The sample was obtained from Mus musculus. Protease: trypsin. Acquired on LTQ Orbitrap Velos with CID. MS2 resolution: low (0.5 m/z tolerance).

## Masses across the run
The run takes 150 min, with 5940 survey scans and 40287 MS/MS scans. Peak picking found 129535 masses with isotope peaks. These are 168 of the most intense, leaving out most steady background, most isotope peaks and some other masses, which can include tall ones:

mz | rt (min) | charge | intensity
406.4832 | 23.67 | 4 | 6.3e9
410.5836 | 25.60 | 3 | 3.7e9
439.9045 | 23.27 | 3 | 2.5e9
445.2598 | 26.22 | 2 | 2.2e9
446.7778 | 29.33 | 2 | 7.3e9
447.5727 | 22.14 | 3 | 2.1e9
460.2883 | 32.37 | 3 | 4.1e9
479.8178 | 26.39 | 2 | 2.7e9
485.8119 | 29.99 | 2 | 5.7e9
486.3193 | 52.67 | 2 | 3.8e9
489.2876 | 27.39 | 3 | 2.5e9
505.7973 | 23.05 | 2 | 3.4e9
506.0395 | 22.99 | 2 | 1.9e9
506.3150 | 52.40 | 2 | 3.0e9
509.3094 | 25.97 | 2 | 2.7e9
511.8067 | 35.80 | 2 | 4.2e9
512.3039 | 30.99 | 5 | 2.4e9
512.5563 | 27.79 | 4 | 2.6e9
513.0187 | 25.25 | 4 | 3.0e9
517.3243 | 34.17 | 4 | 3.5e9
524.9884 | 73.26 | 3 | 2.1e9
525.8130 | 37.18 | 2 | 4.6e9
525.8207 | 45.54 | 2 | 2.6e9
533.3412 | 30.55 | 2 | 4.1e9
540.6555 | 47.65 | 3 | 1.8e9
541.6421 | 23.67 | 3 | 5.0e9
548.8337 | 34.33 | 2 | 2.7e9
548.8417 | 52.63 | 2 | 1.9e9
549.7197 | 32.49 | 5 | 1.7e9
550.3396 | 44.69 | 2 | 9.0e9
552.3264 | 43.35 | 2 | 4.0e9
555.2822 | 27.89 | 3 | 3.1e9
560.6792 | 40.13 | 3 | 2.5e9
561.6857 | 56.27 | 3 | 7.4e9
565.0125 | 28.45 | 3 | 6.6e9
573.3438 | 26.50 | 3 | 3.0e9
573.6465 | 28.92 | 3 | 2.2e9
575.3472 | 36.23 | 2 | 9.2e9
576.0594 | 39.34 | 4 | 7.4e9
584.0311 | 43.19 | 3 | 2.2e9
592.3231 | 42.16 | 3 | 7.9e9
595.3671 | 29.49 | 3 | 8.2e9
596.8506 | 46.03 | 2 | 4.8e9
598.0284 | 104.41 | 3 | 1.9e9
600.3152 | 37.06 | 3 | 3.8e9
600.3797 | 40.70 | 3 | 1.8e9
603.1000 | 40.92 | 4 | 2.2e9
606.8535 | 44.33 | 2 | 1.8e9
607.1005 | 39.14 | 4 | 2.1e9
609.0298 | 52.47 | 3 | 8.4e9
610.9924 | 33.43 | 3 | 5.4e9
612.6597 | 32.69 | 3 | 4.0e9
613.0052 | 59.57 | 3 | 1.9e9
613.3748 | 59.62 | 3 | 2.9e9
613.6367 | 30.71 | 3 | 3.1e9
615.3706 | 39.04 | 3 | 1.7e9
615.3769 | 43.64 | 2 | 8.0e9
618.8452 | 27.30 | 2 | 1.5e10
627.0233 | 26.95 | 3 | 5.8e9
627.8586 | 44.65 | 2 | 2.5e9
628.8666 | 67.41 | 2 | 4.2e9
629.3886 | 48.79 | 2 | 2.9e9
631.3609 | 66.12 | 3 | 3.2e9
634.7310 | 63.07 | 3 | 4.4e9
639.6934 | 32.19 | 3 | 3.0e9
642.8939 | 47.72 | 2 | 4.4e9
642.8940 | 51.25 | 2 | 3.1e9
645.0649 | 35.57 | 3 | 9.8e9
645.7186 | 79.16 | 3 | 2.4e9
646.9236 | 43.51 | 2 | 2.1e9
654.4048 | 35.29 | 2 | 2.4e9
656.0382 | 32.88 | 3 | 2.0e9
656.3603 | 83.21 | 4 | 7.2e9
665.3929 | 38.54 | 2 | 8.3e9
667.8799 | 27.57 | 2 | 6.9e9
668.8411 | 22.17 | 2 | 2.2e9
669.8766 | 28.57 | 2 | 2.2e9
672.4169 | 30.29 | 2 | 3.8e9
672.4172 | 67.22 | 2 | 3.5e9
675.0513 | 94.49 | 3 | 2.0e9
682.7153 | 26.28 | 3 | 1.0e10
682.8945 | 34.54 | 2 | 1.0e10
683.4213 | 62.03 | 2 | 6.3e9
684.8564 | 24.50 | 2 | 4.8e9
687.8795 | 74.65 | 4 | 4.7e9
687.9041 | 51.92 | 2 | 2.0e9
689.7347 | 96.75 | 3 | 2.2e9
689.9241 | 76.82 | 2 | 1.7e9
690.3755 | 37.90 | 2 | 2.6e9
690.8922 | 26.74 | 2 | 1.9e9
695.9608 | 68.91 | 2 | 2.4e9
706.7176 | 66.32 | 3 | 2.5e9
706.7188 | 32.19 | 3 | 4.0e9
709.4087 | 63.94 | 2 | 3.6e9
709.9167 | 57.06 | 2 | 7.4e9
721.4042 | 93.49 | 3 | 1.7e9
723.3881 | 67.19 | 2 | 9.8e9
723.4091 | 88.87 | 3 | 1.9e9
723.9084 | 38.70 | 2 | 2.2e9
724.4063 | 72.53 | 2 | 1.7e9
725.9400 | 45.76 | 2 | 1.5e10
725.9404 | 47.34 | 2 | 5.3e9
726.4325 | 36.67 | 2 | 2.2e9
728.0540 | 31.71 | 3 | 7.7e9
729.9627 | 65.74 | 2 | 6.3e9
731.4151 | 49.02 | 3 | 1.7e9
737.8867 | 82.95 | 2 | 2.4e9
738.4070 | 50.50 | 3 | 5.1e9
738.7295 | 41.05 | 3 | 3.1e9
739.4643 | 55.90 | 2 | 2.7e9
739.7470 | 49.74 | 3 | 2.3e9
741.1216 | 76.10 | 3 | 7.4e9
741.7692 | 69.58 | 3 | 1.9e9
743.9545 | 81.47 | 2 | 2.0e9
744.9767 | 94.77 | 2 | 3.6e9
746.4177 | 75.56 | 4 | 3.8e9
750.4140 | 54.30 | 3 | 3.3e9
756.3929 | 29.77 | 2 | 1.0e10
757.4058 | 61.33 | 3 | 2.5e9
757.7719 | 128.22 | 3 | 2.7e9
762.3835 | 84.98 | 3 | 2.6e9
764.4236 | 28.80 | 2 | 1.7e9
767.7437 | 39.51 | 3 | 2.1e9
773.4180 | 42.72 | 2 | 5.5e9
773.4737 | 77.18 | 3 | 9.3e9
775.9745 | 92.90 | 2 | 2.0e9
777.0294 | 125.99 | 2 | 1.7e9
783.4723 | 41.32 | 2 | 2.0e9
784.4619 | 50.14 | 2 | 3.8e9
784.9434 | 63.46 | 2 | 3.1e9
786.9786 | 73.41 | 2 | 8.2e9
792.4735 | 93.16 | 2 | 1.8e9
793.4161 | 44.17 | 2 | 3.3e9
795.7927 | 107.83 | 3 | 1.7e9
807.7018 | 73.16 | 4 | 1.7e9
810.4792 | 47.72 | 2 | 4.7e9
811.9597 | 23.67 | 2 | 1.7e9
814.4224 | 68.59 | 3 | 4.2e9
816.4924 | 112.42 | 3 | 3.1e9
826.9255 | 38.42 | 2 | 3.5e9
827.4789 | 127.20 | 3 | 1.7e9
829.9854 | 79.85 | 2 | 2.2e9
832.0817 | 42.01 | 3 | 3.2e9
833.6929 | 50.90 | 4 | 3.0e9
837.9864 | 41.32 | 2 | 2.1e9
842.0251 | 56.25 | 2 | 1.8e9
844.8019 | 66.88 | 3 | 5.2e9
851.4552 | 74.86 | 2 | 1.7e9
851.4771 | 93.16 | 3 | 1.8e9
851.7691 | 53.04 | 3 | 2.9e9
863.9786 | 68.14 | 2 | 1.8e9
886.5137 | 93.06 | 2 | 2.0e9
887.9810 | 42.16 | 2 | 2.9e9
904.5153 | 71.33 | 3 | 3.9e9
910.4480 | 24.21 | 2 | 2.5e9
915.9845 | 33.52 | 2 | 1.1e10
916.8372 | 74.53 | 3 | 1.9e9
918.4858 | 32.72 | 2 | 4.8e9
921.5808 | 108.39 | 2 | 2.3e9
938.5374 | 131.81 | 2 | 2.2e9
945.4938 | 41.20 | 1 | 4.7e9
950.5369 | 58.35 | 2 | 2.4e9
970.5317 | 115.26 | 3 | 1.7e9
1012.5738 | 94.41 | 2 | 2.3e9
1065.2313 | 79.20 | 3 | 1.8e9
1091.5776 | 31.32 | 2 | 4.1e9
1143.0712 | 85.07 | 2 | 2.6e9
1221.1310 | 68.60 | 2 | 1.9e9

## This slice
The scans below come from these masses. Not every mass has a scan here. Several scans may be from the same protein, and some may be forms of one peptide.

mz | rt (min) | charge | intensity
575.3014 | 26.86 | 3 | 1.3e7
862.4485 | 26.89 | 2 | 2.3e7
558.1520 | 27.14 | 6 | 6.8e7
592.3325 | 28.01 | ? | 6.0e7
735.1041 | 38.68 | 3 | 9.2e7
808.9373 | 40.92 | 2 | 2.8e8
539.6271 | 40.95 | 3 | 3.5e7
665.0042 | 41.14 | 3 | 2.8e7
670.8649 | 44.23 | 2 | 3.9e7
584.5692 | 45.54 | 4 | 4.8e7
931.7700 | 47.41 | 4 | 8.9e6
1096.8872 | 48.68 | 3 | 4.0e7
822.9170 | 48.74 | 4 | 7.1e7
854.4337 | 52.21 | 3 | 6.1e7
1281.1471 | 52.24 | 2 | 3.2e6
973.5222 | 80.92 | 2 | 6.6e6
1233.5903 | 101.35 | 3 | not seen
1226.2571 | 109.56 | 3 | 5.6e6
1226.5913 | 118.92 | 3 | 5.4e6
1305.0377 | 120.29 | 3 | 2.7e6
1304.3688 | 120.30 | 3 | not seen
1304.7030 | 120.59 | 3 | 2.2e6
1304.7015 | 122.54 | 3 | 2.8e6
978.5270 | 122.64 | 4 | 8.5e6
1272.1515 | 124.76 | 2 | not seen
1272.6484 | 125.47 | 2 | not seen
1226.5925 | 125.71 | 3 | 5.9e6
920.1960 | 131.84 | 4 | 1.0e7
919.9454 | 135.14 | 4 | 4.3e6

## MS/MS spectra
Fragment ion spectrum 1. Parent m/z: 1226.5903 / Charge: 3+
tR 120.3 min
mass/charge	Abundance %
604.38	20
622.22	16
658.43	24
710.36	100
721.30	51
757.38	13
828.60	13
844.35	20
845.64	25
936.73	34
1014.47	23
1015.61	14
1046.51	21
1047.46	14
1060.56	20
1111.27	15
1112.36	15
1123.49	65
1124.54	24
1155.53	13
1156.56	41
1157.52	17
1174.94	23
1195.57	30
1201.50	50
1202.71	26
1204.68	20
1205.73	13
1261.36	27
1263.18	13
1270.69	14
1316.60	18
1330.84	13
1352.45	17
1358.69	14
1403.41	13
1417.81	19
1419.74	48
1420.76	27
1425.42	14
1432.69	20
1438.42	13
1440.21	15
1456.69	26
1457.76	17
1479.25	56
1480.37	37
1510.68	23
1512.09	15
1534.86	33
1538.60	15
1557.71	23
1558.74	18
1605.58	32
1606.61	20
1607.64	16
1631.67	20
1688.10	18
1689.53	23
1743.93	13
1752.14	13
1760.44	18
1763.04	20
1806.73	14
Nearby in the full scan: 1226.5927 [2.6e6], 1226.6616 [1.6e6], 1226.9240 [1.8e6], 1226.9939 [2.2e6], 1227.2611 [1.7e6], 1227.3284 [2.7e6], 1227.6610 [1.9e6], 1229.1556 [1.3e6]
Proposed sequence: [+229.1629]-VAQTQAGEAAGGWTGQESLSDSDPEMWELLQR isolated at M+1 (60%); alternatively [+229.1629]-VAQTQAGEAAGGWTGQ[+0.9840]ESLSDSDPEMWELLQR (25%)
What each peak is, taking the likeliest candidate:
y9	1201.50
b10	1156.56
b17++	936.73
y13	1605.58
b11-H2O	1195.57
y22++	1261.36
b13	1456.69
y5	658.43
b8	1014.47
b14	1557.71
y13 iso1	1606.61
y6	844.35
y18++	1060.56
b29++	1631.67
y10	1316.60
b14 iso1	1558.74
b10 iso1	1157.52
b13 iso1	1457.76
y19++	1111.27
b8 iso1	1015.61
y26++	1425.42
b12	1270.69
b5	757.38

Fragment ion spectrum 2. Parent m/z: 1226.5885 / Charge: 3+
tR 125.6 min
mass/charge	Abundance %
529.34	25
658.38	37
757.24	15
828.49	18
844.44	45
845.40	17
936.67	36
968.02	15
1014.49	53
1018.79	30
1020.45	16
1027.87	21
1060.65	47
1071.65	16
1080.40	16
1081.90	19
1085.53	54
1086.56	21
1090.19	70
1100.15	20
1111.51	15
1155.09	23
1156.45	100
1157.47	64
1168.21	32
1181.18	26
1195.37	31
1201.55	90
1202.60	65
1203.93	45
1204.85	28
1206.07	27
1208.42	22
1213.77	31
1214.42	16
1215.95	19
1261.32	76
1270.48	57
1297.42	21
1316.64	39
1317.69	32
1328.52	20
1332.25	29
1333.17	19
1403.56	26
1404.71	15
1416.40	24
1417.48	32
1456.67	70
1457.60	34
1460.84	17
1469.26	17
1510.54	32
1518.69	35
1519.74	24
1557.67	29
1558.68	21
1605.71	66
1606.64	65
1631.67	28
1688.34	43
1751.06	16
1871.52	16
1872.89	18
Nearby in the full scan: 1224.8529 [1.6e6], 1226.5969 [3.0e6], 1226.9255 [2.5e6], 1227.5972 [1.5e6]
Proposed sequence: [+229.1629]-VAQTQAGEAAGGWTGQ[+0.9840]ESLSDSDPEMWELLQR (70%); alternatively [+229.1629]-VAQTQAGEAAGGWTGQESLSDSDPEMWELLQR isolated at M+1 (15%)
What each peak is, taking the likeliest candidate:
b10	1156.45
y9	1201.55
y22++	1261.32
b13	1456.67
y13	1605.71
y9 iso1	1202.60
y13 iso1	1606.64
b10 iso1	1157.47
b12	1270.48
b9	1085.53
b8	1014.49
y6	844.44
b30++	1688.34
y10	1316.64
y5	658.38
b17++	936.67
y12	1518.69
b13 iso1	1457.60
y10 iso1	1317.69
b26++	1417.48
b27++	1510.54
b14	1557.67
b29++	1631.67
y11	1403.56
y4	529.34
y12 iso1	1519.74
y23++	1297.42
b19-H2O++	1027.87
b9 iso1	1086.56
b14 iso1	1558.68
b6	828.49
b17	1872.89
y6 iso1	845.40
b20++	1080.40
b20-H2O++	1071.65
y19++	1111.51
y16++	968.02
y11 iso1	1404.71

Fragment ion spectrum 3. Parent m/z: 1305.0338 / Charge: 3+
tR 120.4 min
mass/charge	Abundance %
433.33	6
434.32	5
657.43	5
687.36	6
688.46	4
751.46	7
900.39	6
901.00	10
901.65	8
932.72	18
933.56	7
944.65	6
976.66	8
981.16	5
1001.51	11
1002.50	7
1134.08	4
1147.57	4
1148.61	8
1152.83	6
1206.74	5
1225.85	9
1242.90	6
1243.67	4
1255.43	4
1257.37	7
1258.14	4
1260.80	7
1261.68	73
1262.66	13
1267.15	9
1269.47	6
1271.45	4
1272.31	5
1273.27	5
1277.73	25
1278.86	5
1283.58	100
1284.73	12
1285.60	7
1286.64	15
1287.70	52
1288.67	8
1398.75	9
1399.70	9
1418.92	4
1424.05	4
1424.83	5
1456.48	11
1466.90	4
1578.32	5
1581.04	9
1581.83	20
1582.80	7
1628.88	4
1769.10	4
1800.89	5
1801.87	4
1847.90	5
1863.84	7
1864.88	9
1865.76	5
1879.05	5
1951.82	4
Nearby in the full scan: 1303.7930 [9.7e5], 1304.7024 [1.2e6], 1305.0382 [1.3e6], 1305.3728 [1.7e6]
Proposed sequence: [+229.1629]-SNLLTQDN[+0.9840]GILTFSNLSPGQYYFK[+229.1629]PM[+15.9949]MK[+229.1629] isolated at M+1 (75%); alternatively [+229.1629]-SNLLTQDNGILTFSNLSPGQ[+0.9840]YYFK[+229.1629]PM[+15.9949]MK[+229.1629] isolated at M+1 (5%)
What each peak is, taking the likeliest candidate:
y8	1581.83
y11++ or y20+++	932.72
b10	1286.64
b7	1001.51
y21++	1456.48
b24++	1581.04
y20++	1398.75
y11 iso1	1864.88
y4	751.46
y8 iso1	1582.80
b7 iso1	1002.50
y11	1863.84
y17++	1257.37
b4	657.43
y16++	1206.74
b27++	1769.10

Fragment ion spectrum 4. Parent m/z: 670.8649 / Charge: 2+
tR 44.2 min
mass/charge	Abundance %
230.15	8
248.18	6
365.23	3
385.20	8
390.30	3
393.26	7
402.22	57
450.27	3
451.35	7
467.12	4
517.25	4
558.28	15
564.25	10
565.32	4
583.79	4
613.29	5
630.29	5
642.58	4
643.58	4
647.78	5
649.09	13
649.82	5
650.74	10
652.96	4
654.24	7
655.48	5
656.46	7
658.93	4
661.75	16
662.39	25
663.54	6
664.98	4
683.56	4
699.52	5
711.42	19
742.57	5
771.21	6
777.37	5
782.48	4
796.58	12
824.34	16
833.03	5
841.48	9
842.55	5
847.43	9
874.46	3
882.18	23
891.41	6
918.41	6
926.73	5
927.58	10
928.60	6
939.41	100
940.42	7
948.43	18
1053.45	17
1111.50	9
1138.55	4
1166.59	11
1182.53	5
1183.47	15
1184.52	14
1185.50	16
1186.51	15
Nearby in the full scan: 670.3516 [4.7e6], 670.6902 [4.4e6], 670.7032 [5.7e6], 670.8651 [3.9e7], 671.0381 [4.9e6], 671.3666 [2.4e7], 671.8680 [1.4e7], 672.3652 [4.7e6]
Proposed sequence: [+229.1629]-YGNFIDNLR (99%)
What each peak is:
b6	939.41
y3	402.22
b4	711.42
y8	948.43
b7	1053.45
precursor-H2O++	661.75
b5	824.34
b8	1166.59
b3	564.25
y3-NH3	385.20
b6 iso1	940.42
b1	393.26
y7	891.41
y5-NH3	613.29
y5	630.29
y6	777.37
b3 iso1	565.32
a8	1138.55
y4	517.25
b2	450.27
y7-NH3	874.46
a1	365.23

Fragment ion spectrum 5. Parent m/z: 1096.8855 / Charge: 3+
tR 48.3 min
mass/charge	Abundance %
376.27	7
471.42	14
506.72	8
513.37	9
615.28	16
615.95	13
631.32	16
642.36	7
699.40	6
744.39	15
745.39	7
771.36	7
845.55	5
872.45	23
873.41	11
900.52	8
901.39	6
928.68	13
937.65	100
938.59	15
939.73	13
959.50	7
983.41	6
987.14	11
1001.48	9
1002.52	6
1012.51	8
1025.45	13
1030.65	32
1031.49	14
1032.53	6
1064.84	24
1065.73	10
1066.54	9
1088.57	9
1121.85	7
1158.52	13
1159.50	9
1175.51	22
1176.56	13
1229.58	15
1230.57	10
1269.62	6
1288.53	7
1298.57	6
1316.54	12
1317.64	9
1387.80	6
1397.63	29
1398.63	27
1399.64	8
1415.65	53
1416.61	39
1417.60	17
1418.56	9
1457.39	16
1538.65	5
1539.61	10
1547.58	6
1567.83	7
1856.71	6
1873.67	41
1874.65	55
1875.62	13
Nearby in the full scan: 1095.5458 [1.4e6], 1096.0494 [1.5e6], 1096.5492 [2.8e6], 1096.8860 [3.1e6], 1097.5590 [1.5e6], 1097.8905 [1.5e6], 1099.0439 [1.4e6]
Proposed sequence: [+229.1629]-MVGGGLQSAQASVPTEEELSSTEEEHK[+229.1629] (99%)
What each peak is:
y14++	937.65
y14 iso1	1874.65
b13	1415.65
y14	1873.67
b13 iso1	1416.61
y16++	1030.65
b13-H2O	1397.63
b13-H2O iso1	1398.63
b7	872.45
y8	1175.51
y10	1417.60
b11++	615.28
b5	631.32
b26++	1457.39
b11	1229.58
b6	744.39
y8 iso1	1176.56
b10	1158.52
b12	1316.54
y15++	987.14
b7 iso1	873.41
b11 iso1	1230.57
b12 iso1	1317.64
b10 iso1	1159.50
y2	513.37
y6	1001.48
y10 iso1	1418.56
y7	1088.57
b9-H2O	1012.51
y5	900.52
y9	1288.53
y4	771.36
y3	642.36
b8	959.50
b6 iso1	745.39
y1	376.27
b12-H2O	1298.57
b13-H2O++	699.40
y5 iso1	901.39
y14-NH3	1856.71
y6-H2O	983.41

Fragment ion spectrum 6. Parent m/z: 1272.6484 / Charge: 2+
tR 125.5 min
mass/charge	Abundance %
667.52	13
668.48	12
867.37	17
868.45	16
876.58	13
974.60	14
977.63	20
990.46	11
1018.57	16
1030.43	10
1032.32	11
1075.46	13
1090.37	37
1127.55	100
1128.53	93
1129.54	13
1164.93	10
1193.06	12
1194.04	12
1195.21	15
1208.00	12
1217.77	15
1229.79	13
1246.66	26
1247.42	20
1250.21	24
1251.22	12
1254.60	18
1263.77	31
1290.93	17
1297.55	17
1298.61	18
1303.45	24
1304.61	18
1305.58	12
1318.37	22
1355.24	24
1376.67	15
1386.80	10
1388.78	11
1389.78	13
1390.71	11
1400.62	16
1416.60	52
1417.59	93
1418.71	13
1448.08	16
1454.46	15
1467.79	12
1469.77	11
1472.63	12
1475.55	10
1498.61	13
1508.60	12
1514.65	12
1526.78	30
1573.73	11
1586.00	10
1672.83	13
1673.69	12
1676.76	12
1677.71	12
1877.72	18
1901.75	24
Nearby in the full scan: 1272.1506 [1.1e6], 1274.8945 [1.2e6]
Proposed sequence: [+229.1629]-GGLWC[+125.0477]FGGN[+0.9840]GLPYAESFGK[+229.1629] (90%)
What each peak is:
y8	1127.55
b11	1417.59
precursor-H2O++	1263.77
y13	1526.78
y15	1901.75
b15	1877.72
y10	1297.55
y6	867.37
b6	1018.57
b11-NH3	1400.62
b11 iso1	1418.71
y4	667.52
b7	1075.46
y13-H2O	1508.60
b12	1514.65
a6	990.46
y12	1469.77
y7	1030.43

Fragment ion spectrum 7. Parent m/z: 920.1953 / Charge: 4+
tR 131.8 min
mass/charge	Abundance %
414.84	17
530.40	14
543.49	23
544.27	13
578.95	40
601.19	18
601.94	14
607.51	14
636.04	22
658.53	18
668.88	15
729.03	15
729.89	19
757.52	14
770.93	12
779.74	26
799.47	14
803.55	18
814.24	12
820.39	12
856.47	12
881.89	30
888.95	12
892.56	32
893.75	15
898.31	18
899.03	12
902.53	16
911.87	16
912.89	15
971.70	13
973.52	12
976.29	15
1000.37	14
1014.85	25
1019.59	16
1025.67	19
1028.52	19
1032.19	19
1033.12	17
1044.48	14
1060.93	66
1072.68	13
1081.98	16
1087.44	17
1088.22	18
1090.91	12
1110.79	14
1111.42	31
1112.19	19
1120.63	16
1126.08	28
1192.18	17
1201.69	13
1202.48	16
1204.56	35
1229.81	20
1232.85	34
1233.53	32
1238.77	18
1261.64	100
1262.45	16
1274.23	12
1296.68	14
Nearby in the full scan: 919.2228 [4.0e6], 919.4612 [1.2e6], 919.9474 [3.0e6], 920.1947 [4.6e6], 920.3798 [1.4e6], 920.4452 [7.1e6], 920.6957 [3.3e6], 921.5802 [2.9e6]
Proposed sequence: [+229.1629]-VAQTQAGEAAGGWTGQESLSDSDPEMWELLQR isolated at M+1 (80%)
What each peak is:
y18++	1060.93
b10++	578.95
y21++	1232.85
y19++	1111.42
y17++	1032.19
y13++	803.55
b23++	1238.77
y5	658.53
b5	757.52
y23++	1296.68
y9	1201.69

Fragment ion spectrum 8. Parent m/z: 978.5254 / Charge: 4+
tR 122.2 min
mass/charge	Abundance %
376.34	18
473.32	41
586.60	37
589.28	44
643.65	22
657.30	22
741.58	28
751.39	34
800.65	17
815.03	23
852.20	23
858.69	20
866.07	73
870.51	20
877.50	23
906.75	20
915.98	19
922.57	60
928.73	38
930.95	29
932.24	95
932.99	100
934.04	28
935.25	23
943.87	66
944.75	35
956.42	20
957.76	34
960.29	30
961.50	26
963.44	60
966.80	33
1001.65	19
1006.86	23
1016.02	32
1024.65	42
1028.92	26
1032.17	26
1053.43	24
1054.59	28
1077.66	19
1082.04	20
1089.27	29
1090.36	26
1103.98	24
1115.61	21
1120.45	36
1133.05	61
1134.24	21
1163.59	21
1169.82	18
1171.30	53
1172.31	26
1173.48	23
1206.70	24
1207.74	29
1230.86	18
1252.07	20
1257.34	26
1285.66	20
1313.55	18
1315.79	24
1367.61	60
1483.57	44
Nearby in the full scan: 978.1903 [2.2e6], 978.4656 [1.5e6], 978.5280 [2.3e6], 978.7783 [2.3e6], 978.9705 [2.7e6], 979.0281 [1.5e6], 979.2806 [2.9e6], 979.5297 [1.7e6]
Proposed sequence: [+229.1629]-SNLLTQDNGILTFSNLSPGQYYFK[+229.1629]PMM[+15.9949]K[+229.1629] (55%); alternatively [+229.1629]-SNLLTQDNGILTFSNLSPGQYYFK[+229.1629]PM[+15.9949]MK[+229.1629] (40%)
What each peak is, taking the likeliest candidate:
y20+++ or y11++	932.99
y15++	1133.05
b17++	1024.65
y4	751.39
y17++	1257.34
y16++	1206.70
b4	657.30
b8	1115.61
b10	1285.66
b7	1001.65
y18++	1313.55
y1	376.34

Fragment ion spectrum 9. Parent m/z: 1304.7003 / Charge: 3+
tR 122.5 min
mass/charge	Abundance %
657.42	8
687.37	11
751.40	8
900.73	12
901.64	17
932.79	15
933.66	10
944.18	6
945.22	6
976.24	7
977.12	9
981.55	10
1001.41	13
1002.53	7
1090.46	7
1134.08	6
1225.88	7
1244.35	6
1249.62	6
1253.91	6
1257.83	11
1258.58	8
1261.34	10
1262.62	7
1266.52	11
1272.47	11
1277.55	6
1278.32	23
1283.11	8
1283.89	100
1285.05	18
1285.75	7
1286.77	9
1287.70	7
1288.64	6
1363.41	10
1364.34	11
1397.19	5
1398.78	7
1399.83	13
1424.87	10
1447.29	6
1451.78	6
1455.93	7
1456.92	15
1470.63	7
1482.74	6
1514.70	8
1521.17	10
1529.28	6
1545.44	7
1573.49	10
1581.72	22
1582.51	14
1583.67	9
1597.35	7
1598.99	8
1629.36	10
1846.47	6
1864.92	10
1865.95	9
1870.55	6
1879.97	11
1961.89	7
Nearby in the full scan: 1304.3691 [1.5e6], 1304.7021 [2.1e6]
Proposed sequence: [+229.1629]-SNLLTQDN[+0.9840]GILTFSNLSPGQYYFK[+229.1629]PM[+15.9949]MK[+229.1629] (30%); alternatively [+229.1629]-SNLLTQDN[+0.9840]GILTFSNLSPGQYYFK[+229.1629]PMM[+15.9949]K[+229.1629] (25%); alternatively [+229.1629]-SNLLTQDNGILTFSNLSPGQYYFK[+229.1629]PMM[+15.9949]K[+229.1629] isolated at M+1 (10%)
What each peak is, taking the likeliest candidate:
y8	1581.72
y20+++ or y11++	932.79
b11	1399.83
b7	1001.41
b16++	981.55
b10	1286.77
b4	657.42
a10	1258.58
y4	751.40
b7 iso1	1002.53
y20++	1398.78
y5-H2O	1090.46
b16	1961.89
b10 iso1	1287.70
b12-H2O	1482.74
y21-H2O++	1447.29

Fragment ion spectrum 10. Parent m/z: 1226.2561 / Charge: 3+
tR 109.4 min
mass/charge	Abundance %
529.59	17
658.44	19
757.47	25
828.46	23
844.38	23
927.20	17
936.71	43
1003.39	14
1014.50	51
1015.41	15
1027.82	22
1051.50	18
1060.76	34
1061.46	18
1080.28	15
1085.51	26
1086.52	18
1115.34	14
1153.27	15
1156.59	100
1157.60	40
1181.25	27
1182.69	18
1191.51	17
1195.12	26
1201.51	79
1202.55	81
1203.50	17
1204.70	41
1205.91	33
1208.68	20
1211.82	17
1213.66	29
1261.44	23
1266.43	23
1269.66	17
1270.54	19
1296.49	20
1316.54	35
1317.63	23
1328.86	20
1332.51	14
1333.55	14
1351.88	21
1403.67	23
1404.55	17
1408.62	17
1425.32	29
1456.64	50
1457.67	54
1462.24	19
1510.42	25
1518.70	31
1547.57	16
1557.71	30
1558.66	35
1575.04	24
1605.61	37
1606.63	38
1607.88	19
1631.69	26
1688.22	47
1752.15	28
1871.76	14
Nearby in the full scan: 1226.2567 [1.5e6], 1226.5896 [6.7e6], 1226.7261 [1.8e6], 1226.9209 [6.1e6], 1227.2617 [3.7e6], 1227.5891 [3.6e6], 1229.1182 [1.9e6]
Proposed sequence: [+229.1629]-VAQTQAGEAAGGWTGQESLSDSDPEMWELLQR (99%)
What each peak is:
b10	1156.59
y9	1201.51
b13 iso1	1457.67
b8	1014.50
b13	1456.64
b30++	1688.22
b17++	936.71
b10 iso1	1157.60
y13 iso1	1606.63
y13	1605.61
y10	1316.54
b14 iso1	1558.66
y18++	1060.76
y12	1518.70
b14	1557.71
y26++	1425.32
b11	1213.66
b31++	1752.15
b22++	1181.25
b9	1085.51
b29++	1631.69
y20-H2O++	1195.12
b27++	1510.42
b5	757.47
y29++ or b28++	1575.04
y10 iso1	1317.63
y22++	1261.44
y6	844.38
y11	1403.67
b6	828.46
b25++	1351.88
y23++	1296.49
y5	658.44
b12	1270.54
y18-H2O++	1051.50
y11 iso1	1404.55
b20++	1080.28
b8 iso1	1015.41
y24++	1332.51
b17	1871.76

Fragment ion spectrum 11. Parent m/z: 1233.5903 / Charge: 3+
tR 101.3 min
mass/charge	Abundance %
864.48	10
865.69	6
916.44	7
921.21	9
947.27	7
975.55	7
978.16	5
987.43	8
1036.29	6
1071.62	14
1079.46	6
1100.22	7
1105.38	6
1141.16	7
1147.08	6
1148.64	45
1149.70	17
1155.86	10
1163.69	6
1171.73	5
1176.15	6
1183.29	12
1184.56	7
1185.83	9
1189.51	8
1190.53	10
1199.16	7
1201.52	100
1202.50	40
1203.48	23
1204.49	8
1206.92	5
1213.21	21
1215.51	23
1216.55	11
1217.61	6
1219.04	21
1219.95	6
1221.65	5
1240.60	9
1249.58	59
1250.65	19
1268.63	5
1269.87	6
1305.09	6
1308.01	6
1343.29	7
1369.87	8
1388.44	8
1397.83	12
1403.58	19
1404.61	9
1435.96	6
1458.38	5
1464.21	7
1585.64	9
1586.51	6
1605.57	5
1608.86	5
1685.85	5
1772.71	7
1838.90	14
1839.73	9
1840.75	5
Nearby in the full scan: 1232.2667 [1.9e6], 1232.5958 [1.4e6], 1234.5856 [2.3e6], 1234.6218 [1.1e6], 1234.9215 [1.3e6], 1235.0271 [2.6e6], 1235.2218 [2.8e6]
Proposed sequence: [+229.1629]-VAQTQAGEAAGGWTGQESLSDSDPEMWELLQR with a sodium ion in place of a proton (+21.982 Da); the site is not settled (40%)
What each peak is:
y9	1201.52
b23++	1249.58
b21++	1148.64
y9 iso1	1202.50
y20++	1215.51
y11	1403.58
y18++	1071.62
b28++	1585.64
b23-H2O++	1240.60
y11 iso1	1404.61
y9-NH3	1184.56
y24++	1343.29
y7	975.55
y31++	1685.85

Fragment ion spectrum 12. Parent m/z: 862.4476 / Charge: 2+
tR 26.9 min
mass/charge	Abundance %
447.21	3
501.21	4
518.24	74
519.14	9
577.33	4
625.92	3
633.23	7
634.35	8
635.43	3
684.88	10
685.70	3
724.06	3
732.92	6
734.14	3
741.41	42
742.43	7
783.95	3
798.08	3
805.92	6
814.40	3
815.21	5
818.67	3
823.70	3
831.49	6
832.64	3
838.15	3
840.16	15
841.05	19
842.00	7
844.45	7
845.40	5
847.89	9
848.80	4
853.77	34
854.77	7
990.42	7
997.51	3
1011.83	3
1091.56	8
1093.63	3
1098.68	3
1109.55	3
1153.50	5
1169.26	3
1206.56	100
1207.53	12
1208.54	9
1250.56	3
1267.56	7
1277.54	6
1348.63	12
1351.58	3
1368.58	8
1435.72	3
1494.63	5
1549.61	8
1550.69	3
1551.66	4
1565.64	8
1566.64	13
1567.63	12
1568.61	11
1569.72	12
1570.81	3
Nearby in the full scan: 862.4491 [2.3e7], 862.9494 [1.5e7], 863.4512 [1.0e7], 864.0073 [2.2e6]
Proposed sequence: [+42.0106]-AELTNYK[+229.1629]DAASNR (99%)
What each peak is:
b8	1206.56
y5	518.24
y11++	741.41
precursor-H2O++	853.77
b8 iso1	1207.53
b10	1348.63
y10++	684.88
y5 iso1	519.14
b12	1549.61
y10	1368.58
y9++	634.35
b7	1091.56
y9	1267.56
y6	633.23
y7	990.42
b9	1277.54
y12++	805.92
y8	1153.50
y8++	577.33
y5-NH3	501.21
b12 iso1	1550.69
y9-NH3	1250.56
y10-NH3	1351.58
y4	447.21
b11	1435.72

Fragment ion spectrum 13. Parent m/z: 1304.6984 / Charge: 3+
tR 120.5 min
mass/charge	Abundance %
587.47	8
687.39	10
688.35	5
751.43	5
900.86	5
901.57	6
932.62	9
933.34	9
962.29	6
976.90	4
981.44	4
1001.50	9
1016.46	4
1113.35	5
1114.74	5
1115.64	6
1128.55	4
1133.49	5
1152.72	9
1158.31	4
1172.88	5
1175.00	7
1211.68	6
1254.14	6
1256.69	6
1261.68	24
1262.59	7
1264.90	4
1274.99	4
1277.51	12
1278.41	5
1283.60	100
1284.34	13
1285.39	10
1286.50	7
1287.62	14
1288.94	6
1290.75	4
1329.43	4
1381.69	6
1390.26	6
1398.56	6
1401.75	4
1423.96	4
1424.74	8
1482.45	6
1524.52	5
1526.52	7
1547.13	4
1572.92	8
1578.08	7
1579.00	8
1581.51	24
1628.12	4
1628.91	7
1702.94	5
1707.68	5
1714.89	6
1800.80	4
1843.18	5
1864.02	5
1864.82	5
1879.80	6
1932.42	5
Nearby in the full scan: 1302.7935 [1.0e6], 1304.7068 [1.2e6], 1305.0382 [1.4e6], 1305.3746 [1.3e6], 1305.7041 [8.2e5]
Proposed sequence: [+229.1629]-SNLLTQDN[+0.9840]GILTFSNLSPGQYYFK[+229.1629]PM[+15.9949]MK[+229.1629] (30%); alternatively [+229.1629]-SNLLTQDNGILTFSN[+0.9840]LSPGQYYFK[+229.1629]PM[+15.9949]MK[+229.1629] (20%); alternatively [+229.1629]-SNLLTQDNGILTFSNLSPGQYYFK[+229.1629]PM[+15.9949]MK[+229.1629] isolated at M+1 (15%); alternatively [+229.1629]-SNLLTQDNGILTFSNLSPGQ[+0.9840]YYFK[+229.1629]PM[+15.9949]MK[+229.1629] (5%)
What each peak is, taking the likeliest candidate:
b24++ or y8	1581.51
b7	1001.50
y11++	932.62
b11-H2O	1381.69
y20++	1398.56
y11	1864.02
y24++	1628.12
b16++	981.44

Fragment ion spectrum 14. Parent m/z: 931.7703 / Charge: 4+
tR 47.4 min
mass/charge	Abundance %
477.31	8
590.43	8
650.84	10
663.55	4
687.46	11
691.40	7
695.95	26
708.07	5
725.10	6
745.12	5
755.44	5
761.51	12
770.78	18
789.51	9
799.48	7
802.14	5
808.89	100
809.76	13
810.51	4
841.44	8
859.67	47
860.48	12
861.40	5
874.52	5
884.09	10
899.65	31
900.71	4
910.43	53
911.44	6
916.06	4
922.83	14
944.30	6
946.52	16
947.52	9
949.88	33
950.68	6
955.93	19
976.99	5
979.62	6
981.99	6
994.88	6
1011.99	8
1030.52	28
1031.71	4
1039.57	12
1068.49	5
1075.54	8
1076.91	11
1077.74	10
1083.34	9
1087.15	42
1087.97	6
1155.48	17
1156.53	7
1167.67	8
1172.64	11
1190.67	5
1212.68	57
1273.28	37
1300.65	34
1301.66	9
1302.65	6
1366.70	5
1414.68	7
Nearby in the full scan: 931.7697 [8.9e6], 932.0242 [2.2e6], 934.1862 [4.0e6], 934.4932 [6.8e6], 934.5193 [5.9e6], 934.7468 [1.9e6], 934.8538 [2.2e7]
Proposed sequence: [+229.1629]-SK[+229.1629]DK[+229.1629]EDLVC[+125.0477]SAALHNPQESPATLTK[+229.1629] (99%)
What each peak is:
b15+++	808.89
b15++	1212.68
y6	859.67
b13++	1087.15
y10	1300.65
b12++	1030.52
b6++	695.95
b19+++	955.93
b14+++	770.78
b14++	1155.48
y7	946.52
y6 iso1	860.48
a3	761.51
b17+++	884.09
y10++	650.84
b23+++	1083.34
y10 iso1	1301.66
b3	789.51
y19++	1167.67
y8	1075.54
y2	477.31
y3	590.43
y4	691.40
y11	1414.68
b8++	802.14
b9++	916.06

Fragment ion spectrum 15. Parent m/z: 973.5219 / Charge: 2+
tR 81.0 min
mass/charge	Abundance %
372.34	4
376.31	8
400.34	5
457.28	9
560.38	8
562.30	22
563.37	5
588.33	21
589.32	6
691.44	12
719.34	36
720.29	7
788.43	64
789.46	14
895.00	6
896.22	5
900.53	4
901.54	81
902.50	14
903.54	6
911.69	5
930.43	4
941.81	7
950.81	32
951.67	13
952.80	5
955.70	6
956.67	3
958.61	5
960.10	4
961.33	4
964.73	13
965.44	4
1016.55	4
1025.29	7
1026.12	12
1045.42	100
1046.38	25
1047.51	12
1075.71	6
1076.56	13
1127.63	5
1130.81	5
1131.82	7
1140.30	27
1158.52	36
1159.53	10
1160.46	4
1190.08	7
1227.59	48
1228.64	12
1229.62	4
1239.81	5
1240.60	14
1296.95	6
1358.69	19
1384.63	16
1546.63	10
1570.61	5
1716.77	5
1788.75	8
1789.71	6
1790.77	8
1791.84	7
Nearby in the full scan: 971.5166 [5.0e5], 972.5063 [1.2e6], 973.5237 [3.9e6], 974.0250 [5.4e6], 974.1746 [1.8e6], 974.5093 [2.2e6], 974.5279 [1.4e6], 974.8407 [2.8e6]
Proposed sequence: [+229.1629]-GIGMMPNDIPEWK[+229.1629] (99%)
What each peak is:
b8	1045.42
y5	901.54
y4	788.43
y8	1227.59
b9	1158.52
b5	719.34
b8 iso1	1046.38
y2	562.30
b4	588.33
y9	1358.69
b11	1384.63
y5 iso1	902.50
y4 iso1	789.46
precursor-H2O++	964.73
y8 iso1	1228.64
y3	691.44
y11	1546.63
b9 iso1	1159.53
b3	457.28
y1	376.31
a4	560.38
b5 iso1	720.29
b4 iso1	589.32
y2 iso1	563.37
b12	1570.61
b2	400.34
b7	930.43
y6	1016.55
a2	372.34

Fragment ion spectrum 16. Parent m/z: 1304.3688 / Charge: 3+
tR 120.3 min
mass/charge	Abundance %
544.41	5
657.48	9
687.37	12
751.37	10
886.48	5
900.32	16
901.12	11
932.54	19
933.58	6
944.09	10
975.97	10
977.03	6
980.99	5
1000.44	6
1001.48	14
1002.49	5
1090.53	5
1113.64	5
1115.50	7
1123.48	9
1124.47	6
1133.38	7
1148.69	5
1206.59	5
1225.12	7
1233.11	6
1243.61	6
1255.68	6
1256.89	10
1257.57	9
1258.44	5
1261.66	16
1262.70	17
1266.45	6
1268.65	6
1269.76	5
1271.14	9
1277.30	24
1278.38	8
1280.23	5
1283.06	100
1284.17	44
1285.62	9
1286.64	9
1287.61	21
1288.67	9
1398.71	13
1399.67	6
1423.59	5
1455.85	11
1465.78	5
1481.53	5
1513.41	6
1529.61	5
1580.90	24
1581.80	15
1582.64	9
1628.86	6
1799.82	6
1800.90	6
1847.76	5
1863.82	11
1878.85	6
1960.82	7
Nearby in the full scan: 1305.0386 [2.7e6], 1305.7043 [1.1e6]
Proposed sequence: [+229.1629]-SNLLTQDNGILTFSNLSPGQYYFK[+229.1629]PMM[+15.9949]K[+229.1629] (50%); alternatively [+229.1629]-SNLLTQDNGILTFSNLSPGQYYFK[+229.1629]PM[+15.9949]MK[+229.1629] (50%)
What each peak is, taking the likeliest candidate:
b24++	1580.90
y11++	932.54
y8	1581.80
b7	1001.48
b11 or y20++	1398.71
y21++	1455.85
y11	1863.82
y12++	975.97
y4	751.37
y17++	1256.89
y8 iso1	1582.64
b10	1285.62
y25+++	1123.48
b4	657.48
b10 iso1	1286.64
b8	1115.50
b13-H2O	1628.86
y22++	1513.41
b10-NH3	1268.65
y6	1255.68
y16++	1206.59
b6	886.48
b16++	980.99
b7 iso1	1002.49
b3	544.41
b10-NH3 iso1	1269.76
y5-H2O	1090.53

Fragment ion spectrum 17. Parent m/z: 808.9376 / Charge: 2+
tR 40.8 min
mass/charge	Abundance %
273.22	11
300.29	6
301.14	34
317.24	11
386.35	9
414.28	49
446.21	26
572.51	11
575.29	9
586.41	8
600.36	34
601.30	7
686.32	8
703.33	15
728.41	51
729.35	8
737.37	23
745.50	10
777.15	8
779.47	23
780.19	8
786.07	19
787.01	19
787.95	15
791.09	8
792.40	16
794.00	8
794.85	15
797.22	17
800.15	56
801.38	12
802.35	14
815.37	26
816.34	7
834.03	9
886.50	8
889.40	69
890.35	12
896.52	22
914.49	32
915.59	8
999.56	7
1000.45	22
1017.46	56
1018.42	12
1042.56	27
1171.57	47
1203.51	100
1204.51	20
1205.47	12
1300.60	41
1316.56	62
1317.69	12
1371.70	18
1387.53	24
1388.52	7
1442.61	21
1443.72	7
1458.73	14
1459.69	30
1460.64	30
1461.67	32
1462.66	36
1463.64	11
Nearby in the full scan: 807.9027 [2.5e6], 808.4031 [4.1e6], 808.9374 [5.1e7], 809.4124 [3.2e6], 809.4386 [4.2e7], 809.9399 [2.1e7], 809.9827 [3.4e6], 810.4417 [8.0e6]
Proposed sequence: [+229.1629]-ALWQSVQEEAAR (99%)
What each peak is:
y10	1203.51
y8	889.40
y11	1316.56
precursor-H2O++	800.15
y9	1017.46
b4	728.41
b2	414.28
b8	1171.57
b9	1300.60
b3	600.36
b1	301.14
b6	914.49
b7	1042.56
b5	815.37
y4	446.21
b6-H2O	896.52
y9-NH3	1000.45
b11	1442.61
y10 iso1	1204.51
b10	1371.70
y6	703.33
y7	802.35
y9 iso1	1018.42
y8 iso1	890.35
y11 iso1	1317.69
y3	317.24
a1	273.22
a2	386.35
y5	575.29
a6	886.50
b6 iso1	915.59
y6-NH3	686.32
b4 iso1	729.35
b3 iso1	601.30
y9-H2O	999.56
b5 iso1	816.34
b11 iso1	1443.72

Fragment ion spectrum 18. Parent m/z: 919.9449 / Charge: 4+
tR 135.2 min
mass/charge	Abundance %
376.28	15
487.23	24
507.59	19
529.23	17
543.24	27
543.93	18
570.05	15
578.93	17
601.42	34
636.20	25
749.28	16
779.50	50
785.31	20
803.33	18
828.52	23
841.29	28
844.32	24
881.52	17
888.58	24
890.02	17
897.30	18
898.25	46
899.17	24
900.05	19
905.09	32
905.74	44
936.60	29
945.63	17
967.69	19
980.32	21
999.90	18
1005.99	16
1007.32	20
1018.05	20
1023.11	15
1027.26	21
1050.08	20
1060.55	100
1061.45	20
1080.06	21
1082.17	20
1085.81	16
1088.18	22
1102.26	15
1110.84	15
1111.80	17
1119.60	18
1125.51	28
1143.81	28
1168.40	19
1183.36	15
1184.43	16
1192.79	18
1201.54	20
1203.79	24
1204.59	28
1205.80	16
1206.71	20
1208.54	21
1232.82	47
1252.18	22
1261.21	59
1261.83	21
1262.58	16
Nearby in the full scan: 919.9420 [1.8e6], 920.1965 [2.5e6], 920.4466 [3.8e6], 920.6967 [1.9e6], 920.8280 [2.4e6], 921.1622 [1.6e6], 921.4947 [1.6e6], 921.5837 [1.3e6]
Same neutral mass as scan 10, in a different charge state, but 26 min later. The peaks in common include that scan's b6, b17++, b20++, y6, y9, y18++ and y22++.
Proposed sequence: [+229.1629]-VAQTQAGEAAGGWTGQESLSDSDPEMWELLQR (90%)
What each peak is:
y18++	1060.55
y22++	1261.21
b14++	779.50
y21++	1232.82
y9++ or a4	601.42
b17++	936.60
y6	844.32
b6	828.52
b20++	1080.06
b18++	980.32
y9	1201.54
y4	529.23

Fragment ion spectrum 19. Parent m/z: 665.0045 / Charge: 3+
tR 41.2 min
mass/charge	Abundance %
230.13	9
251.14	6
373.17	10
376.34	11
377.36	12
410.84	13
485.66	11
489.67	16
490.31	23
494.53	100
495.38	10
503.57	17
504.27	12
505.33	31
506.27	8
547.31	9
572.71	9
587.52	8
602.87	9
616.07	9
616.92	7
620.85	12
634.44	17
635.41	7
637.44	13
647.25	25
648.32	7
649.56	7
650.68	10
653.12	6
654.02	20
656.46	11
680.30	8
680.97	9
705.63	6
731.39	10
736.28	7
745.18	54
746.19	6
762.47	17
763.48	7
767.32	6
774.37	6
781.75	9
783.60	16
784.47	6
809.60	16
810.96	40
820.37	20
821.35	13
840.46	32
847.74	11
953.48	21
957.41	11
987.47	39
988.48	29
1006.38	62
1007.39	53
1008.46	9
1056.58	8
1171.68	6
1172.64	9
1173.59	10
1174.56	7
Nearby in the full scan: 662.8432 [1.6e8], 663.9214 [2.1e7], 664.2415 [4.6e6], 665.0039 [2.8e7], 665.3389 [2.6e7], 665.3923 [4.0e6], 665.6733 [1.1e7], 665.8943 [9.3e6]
Proposed sequence: [+229.1629]-C[+125.0477]AQYWPQQEEK[+229.1629] (99%)
What each peak is:
y6++	494.53
b5	1006.38
b9++	745.18
y6	987.47
y2	505.33
y6 iso1	988.48
b4	820.37
y4	762.47
y3	634.44
b10++	809.60
b4 iso1	821.35
y1	376.34
y7	1173.59
y2 iso1	506.27
b8++	680.30
y7++	587.52
y3 iso1	635.41
y4 iso1	763.48
y7 iso1	1174.56

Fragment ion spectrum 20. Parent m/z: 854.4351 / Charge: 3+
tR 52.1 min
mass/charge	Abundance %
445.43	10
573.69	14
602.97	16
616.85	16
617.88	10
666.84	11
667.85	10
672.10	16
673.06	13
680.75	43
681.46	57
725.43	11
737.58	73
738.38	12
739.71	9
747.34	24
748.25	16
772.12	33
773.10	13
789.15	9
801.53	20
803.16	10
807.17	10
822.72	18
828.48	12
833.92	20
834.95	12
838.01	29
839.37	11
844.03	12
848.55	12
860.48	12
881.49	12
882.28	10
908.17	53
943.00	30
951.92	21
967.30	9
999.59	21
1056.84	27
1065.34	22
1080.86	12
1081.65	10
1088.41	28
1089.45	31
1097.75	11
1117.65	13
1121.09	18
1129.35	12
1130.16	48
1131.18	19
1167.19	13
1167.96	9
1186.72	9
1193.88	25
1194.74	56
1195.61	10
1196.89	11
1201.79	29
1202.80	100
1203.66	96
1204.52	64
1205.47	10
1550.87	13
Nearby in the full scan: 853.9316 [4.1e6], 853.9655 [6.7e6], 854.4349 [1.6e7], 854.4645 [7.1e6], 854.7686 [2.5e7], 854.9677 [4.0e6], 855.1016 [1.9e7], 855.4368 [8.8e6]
Proposed sequence: [+229.1629]-SK[+229.1629]NEC[+125.0477]SQLC[+125.0477]LSLNEER (99%)
What each peak is:
b8++	737.58
b10++	908.17
b7++	680.75
y8	1088.41
y6	747.34
b13++	1065.34
b11++	951.92
y12++	822.72
b6++	616.85
precursor-H2O+++	848.55
y7	860.48

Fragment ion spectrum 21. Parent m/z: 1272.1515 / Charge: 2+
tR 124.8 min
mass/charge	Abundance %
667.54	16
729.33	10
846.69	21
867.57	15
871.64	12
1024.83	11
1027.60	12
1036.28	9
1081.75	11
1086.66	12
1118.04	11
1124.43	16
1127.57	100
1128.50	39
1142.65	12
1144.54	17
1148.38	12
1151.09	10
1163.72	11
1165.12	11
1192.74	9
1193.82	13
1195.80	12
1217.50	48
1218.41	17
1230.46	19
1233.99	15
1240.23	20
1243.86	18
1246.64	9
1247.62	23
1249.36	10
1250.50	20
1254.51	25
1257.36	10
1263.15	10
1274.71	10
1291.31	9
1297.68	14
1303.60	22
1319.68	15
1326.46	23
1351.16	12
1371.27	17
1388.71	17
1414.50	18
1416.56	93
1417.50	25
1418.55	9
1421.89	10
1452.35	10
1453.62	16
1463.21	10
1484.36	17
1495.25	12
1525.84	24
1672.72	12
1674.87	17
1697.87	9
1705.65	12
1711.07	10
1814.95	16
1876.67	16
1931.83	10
Relative to scan 6, the neutral mass is about 0.99 Da lighter. The peaks in common include that scan's y4, y6, y8 and y10.
Proposed sequence: [+229.1629]-GGLWC[+125.0477]FGGNGLPYAESFGK[+229.1629] (90%)
What each peak is:
y8	1127.57
b11	1416.56
y8 iso1	1128.50
b11 iso1	1417.50
y13	1525.84
b10	1303.60
y4	667.54
y6	867.57
y10	1297.68
b5	871.64
y14	1672.72
precursor-H2O++	1263.15
b9	1246.64

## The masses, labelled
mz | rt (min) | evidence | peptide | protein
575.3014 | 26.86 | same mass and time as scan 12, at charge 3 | [+42.0106]-AELTNYK[+229.1629]DAASNR | Luzp1
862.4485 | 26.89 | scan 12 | [+42.0106]-AELTNYK[+229.1629]DAASNR | Luzp1
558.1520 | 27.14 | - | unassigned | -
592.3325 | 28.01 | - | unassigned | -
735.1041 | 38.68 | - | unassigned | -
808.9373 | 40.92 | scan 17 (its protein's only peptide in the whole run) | [+229.1629]-ALWQSVQEEAAR | Hpdl (rests on one peptide)
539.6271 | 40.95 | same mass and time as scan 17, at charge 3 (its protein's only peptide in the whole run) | [+229.1629]-ALWQSVQEEAAR | Hpdl (rests on one peptide)
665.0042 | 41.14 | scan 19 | [+229.1629]-C[+125.0477]AQYWPQQEEK[+229.1629] | Ptpn1
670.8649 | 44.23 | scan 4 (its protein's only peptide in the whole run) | [+229.1629]-YGNFIDNLR | Gtpbp10 (rests on one peptide)
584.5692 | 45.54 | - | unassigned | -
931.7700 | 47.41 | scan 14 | [+229.1629]-SK[+229.1629]DK[+229.1629]EDLVC[+125.0477]SAALHNPQESPATLTK[+229.1629] | Rtn4
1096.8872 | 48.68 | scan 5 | [+229.1629]-MVGGGLQSAQASVPTEEELSSTEEEHK[+229.1629] | Ptpn1
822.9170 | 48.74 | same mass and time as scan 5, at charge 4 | [+229.1629]-MVGGGLQSAQASVPTEEELSSTEEEHK[+229.1629] | Ptpn1
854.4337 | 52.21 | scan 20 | [+229.1629]-SK[+229.1629]NEC[+125.0477]SQLC[+125.0477]LSLNEER | Luzp1
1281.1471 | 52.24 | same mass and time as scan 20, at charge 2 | [+229.1629]-SK[+229.1629]NEC[+125.0477]SQLC[+125.0477]LSLNEER | Luzp1
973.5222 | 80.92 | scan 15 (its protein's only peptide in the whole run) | [+229.1629]-GIGMMPNDIPEWK[+229.1629] | Dhx8 (rests on one peptide)
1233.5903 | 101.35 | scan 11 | [+229.1629]-VAQTQAGEAAGGWTGQESLSDSDPEMWELLQR with a sodium ion in place of a proton (+21.982 Da); the site is not settled (only a guess) | Shmt2, if the peptide is right
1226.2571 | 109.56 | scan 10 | [+229.1629]-VAQTQAGEAAGGWTGQESLSDSDPEMWELLQR | Shmt2
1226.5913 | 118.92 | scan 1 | [+229.1629]-VAQTQAGEAAGGWTGQESLSDSDPEMWELLQR isolated at M+1 (uncertain) | Shmt2, if the peptide is right
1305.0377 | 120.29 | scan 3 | [+229.1629]-SNLLTQDN[+0.9840]GILTFSNLSPGQYYFK[+229.1629]PM[+15.9949]MK[+229.1629] isolated at M+1 (uncertain) | Nomo1, if the peptide is right
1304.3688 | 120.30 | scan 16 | [+229.1629]-SNLLTQDNGILTFSNLSPGQYYFK[+229.1629]PMM[+15.9949]K[+229.1629] (site uncertain) | Nomo1
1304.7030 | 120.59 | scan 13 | [+229.1629]-SNLLTQDN[+0.9840]GILTFSNLSPGQYYFK[+229.1629]PM[+15.9949]MK[+229.1629] (only a guess) | Nomo1, if the peptide is right
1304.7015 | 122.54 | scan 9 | [+229.1629]-SNLLTQDN[+0.9840]GILTFSNLSPGQYYFK[+229.1629]PM[+15.9949]MK[+229.1629] (only a guess) | Nomo1, if the peptide is right
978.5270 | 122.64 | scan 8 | [+229.1629]-SNLLTQDNGILTFSNLSPGQYYFK[+229.1629]PMM[+15.9949]K[+229.1629] (site uncertain) | Nomo1
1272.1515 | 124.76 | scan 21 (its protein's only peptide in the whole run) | [+229.1629]-GGLWC[+125.0477]FGGNGLPYAESFGK[+229.1629] | Serac1 (rests on one peptide)
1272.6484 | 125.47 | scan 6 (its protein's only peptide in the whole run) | [+229.1629]-GGLWC[+125.0477]FGGN[+0.9840]GLPYAESFGK[+229.1629] | Serac1 (rests on one peptide)
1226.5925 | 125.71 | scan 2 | [+229.1629]-VAQTQAGEAAGGWTGQ[+0.9840]ESLSDSDPEMWELLQR (uncertain) | Shmt2
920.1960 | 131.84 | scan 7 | [+229.1629]-VAQTQAGEAAGGWTGQESLSDSDPEMWELLQR isolated at M+1 (uncertain) | Shmt2, if the peptide is right
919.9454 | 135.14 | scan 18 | [+229.1629]-VAQTQAGEAAGGWTGQESLSDSDPEMWELLQR | Shmt2

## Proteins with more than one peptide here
- Scans 5 and 19: 2 peptides of Tyrosine-protein phosphatase non-receptor type 1 (Ptpn1, P35821). These scans cover residues 121-131 and 373-399 of its 432 residues.
- Scans 12 and 20: 2 peptides of Leucine zipper protein 1 (Luzp1, Q8R4U7). These scans cover residues 2-14 and 130-145 of its 1068 residues.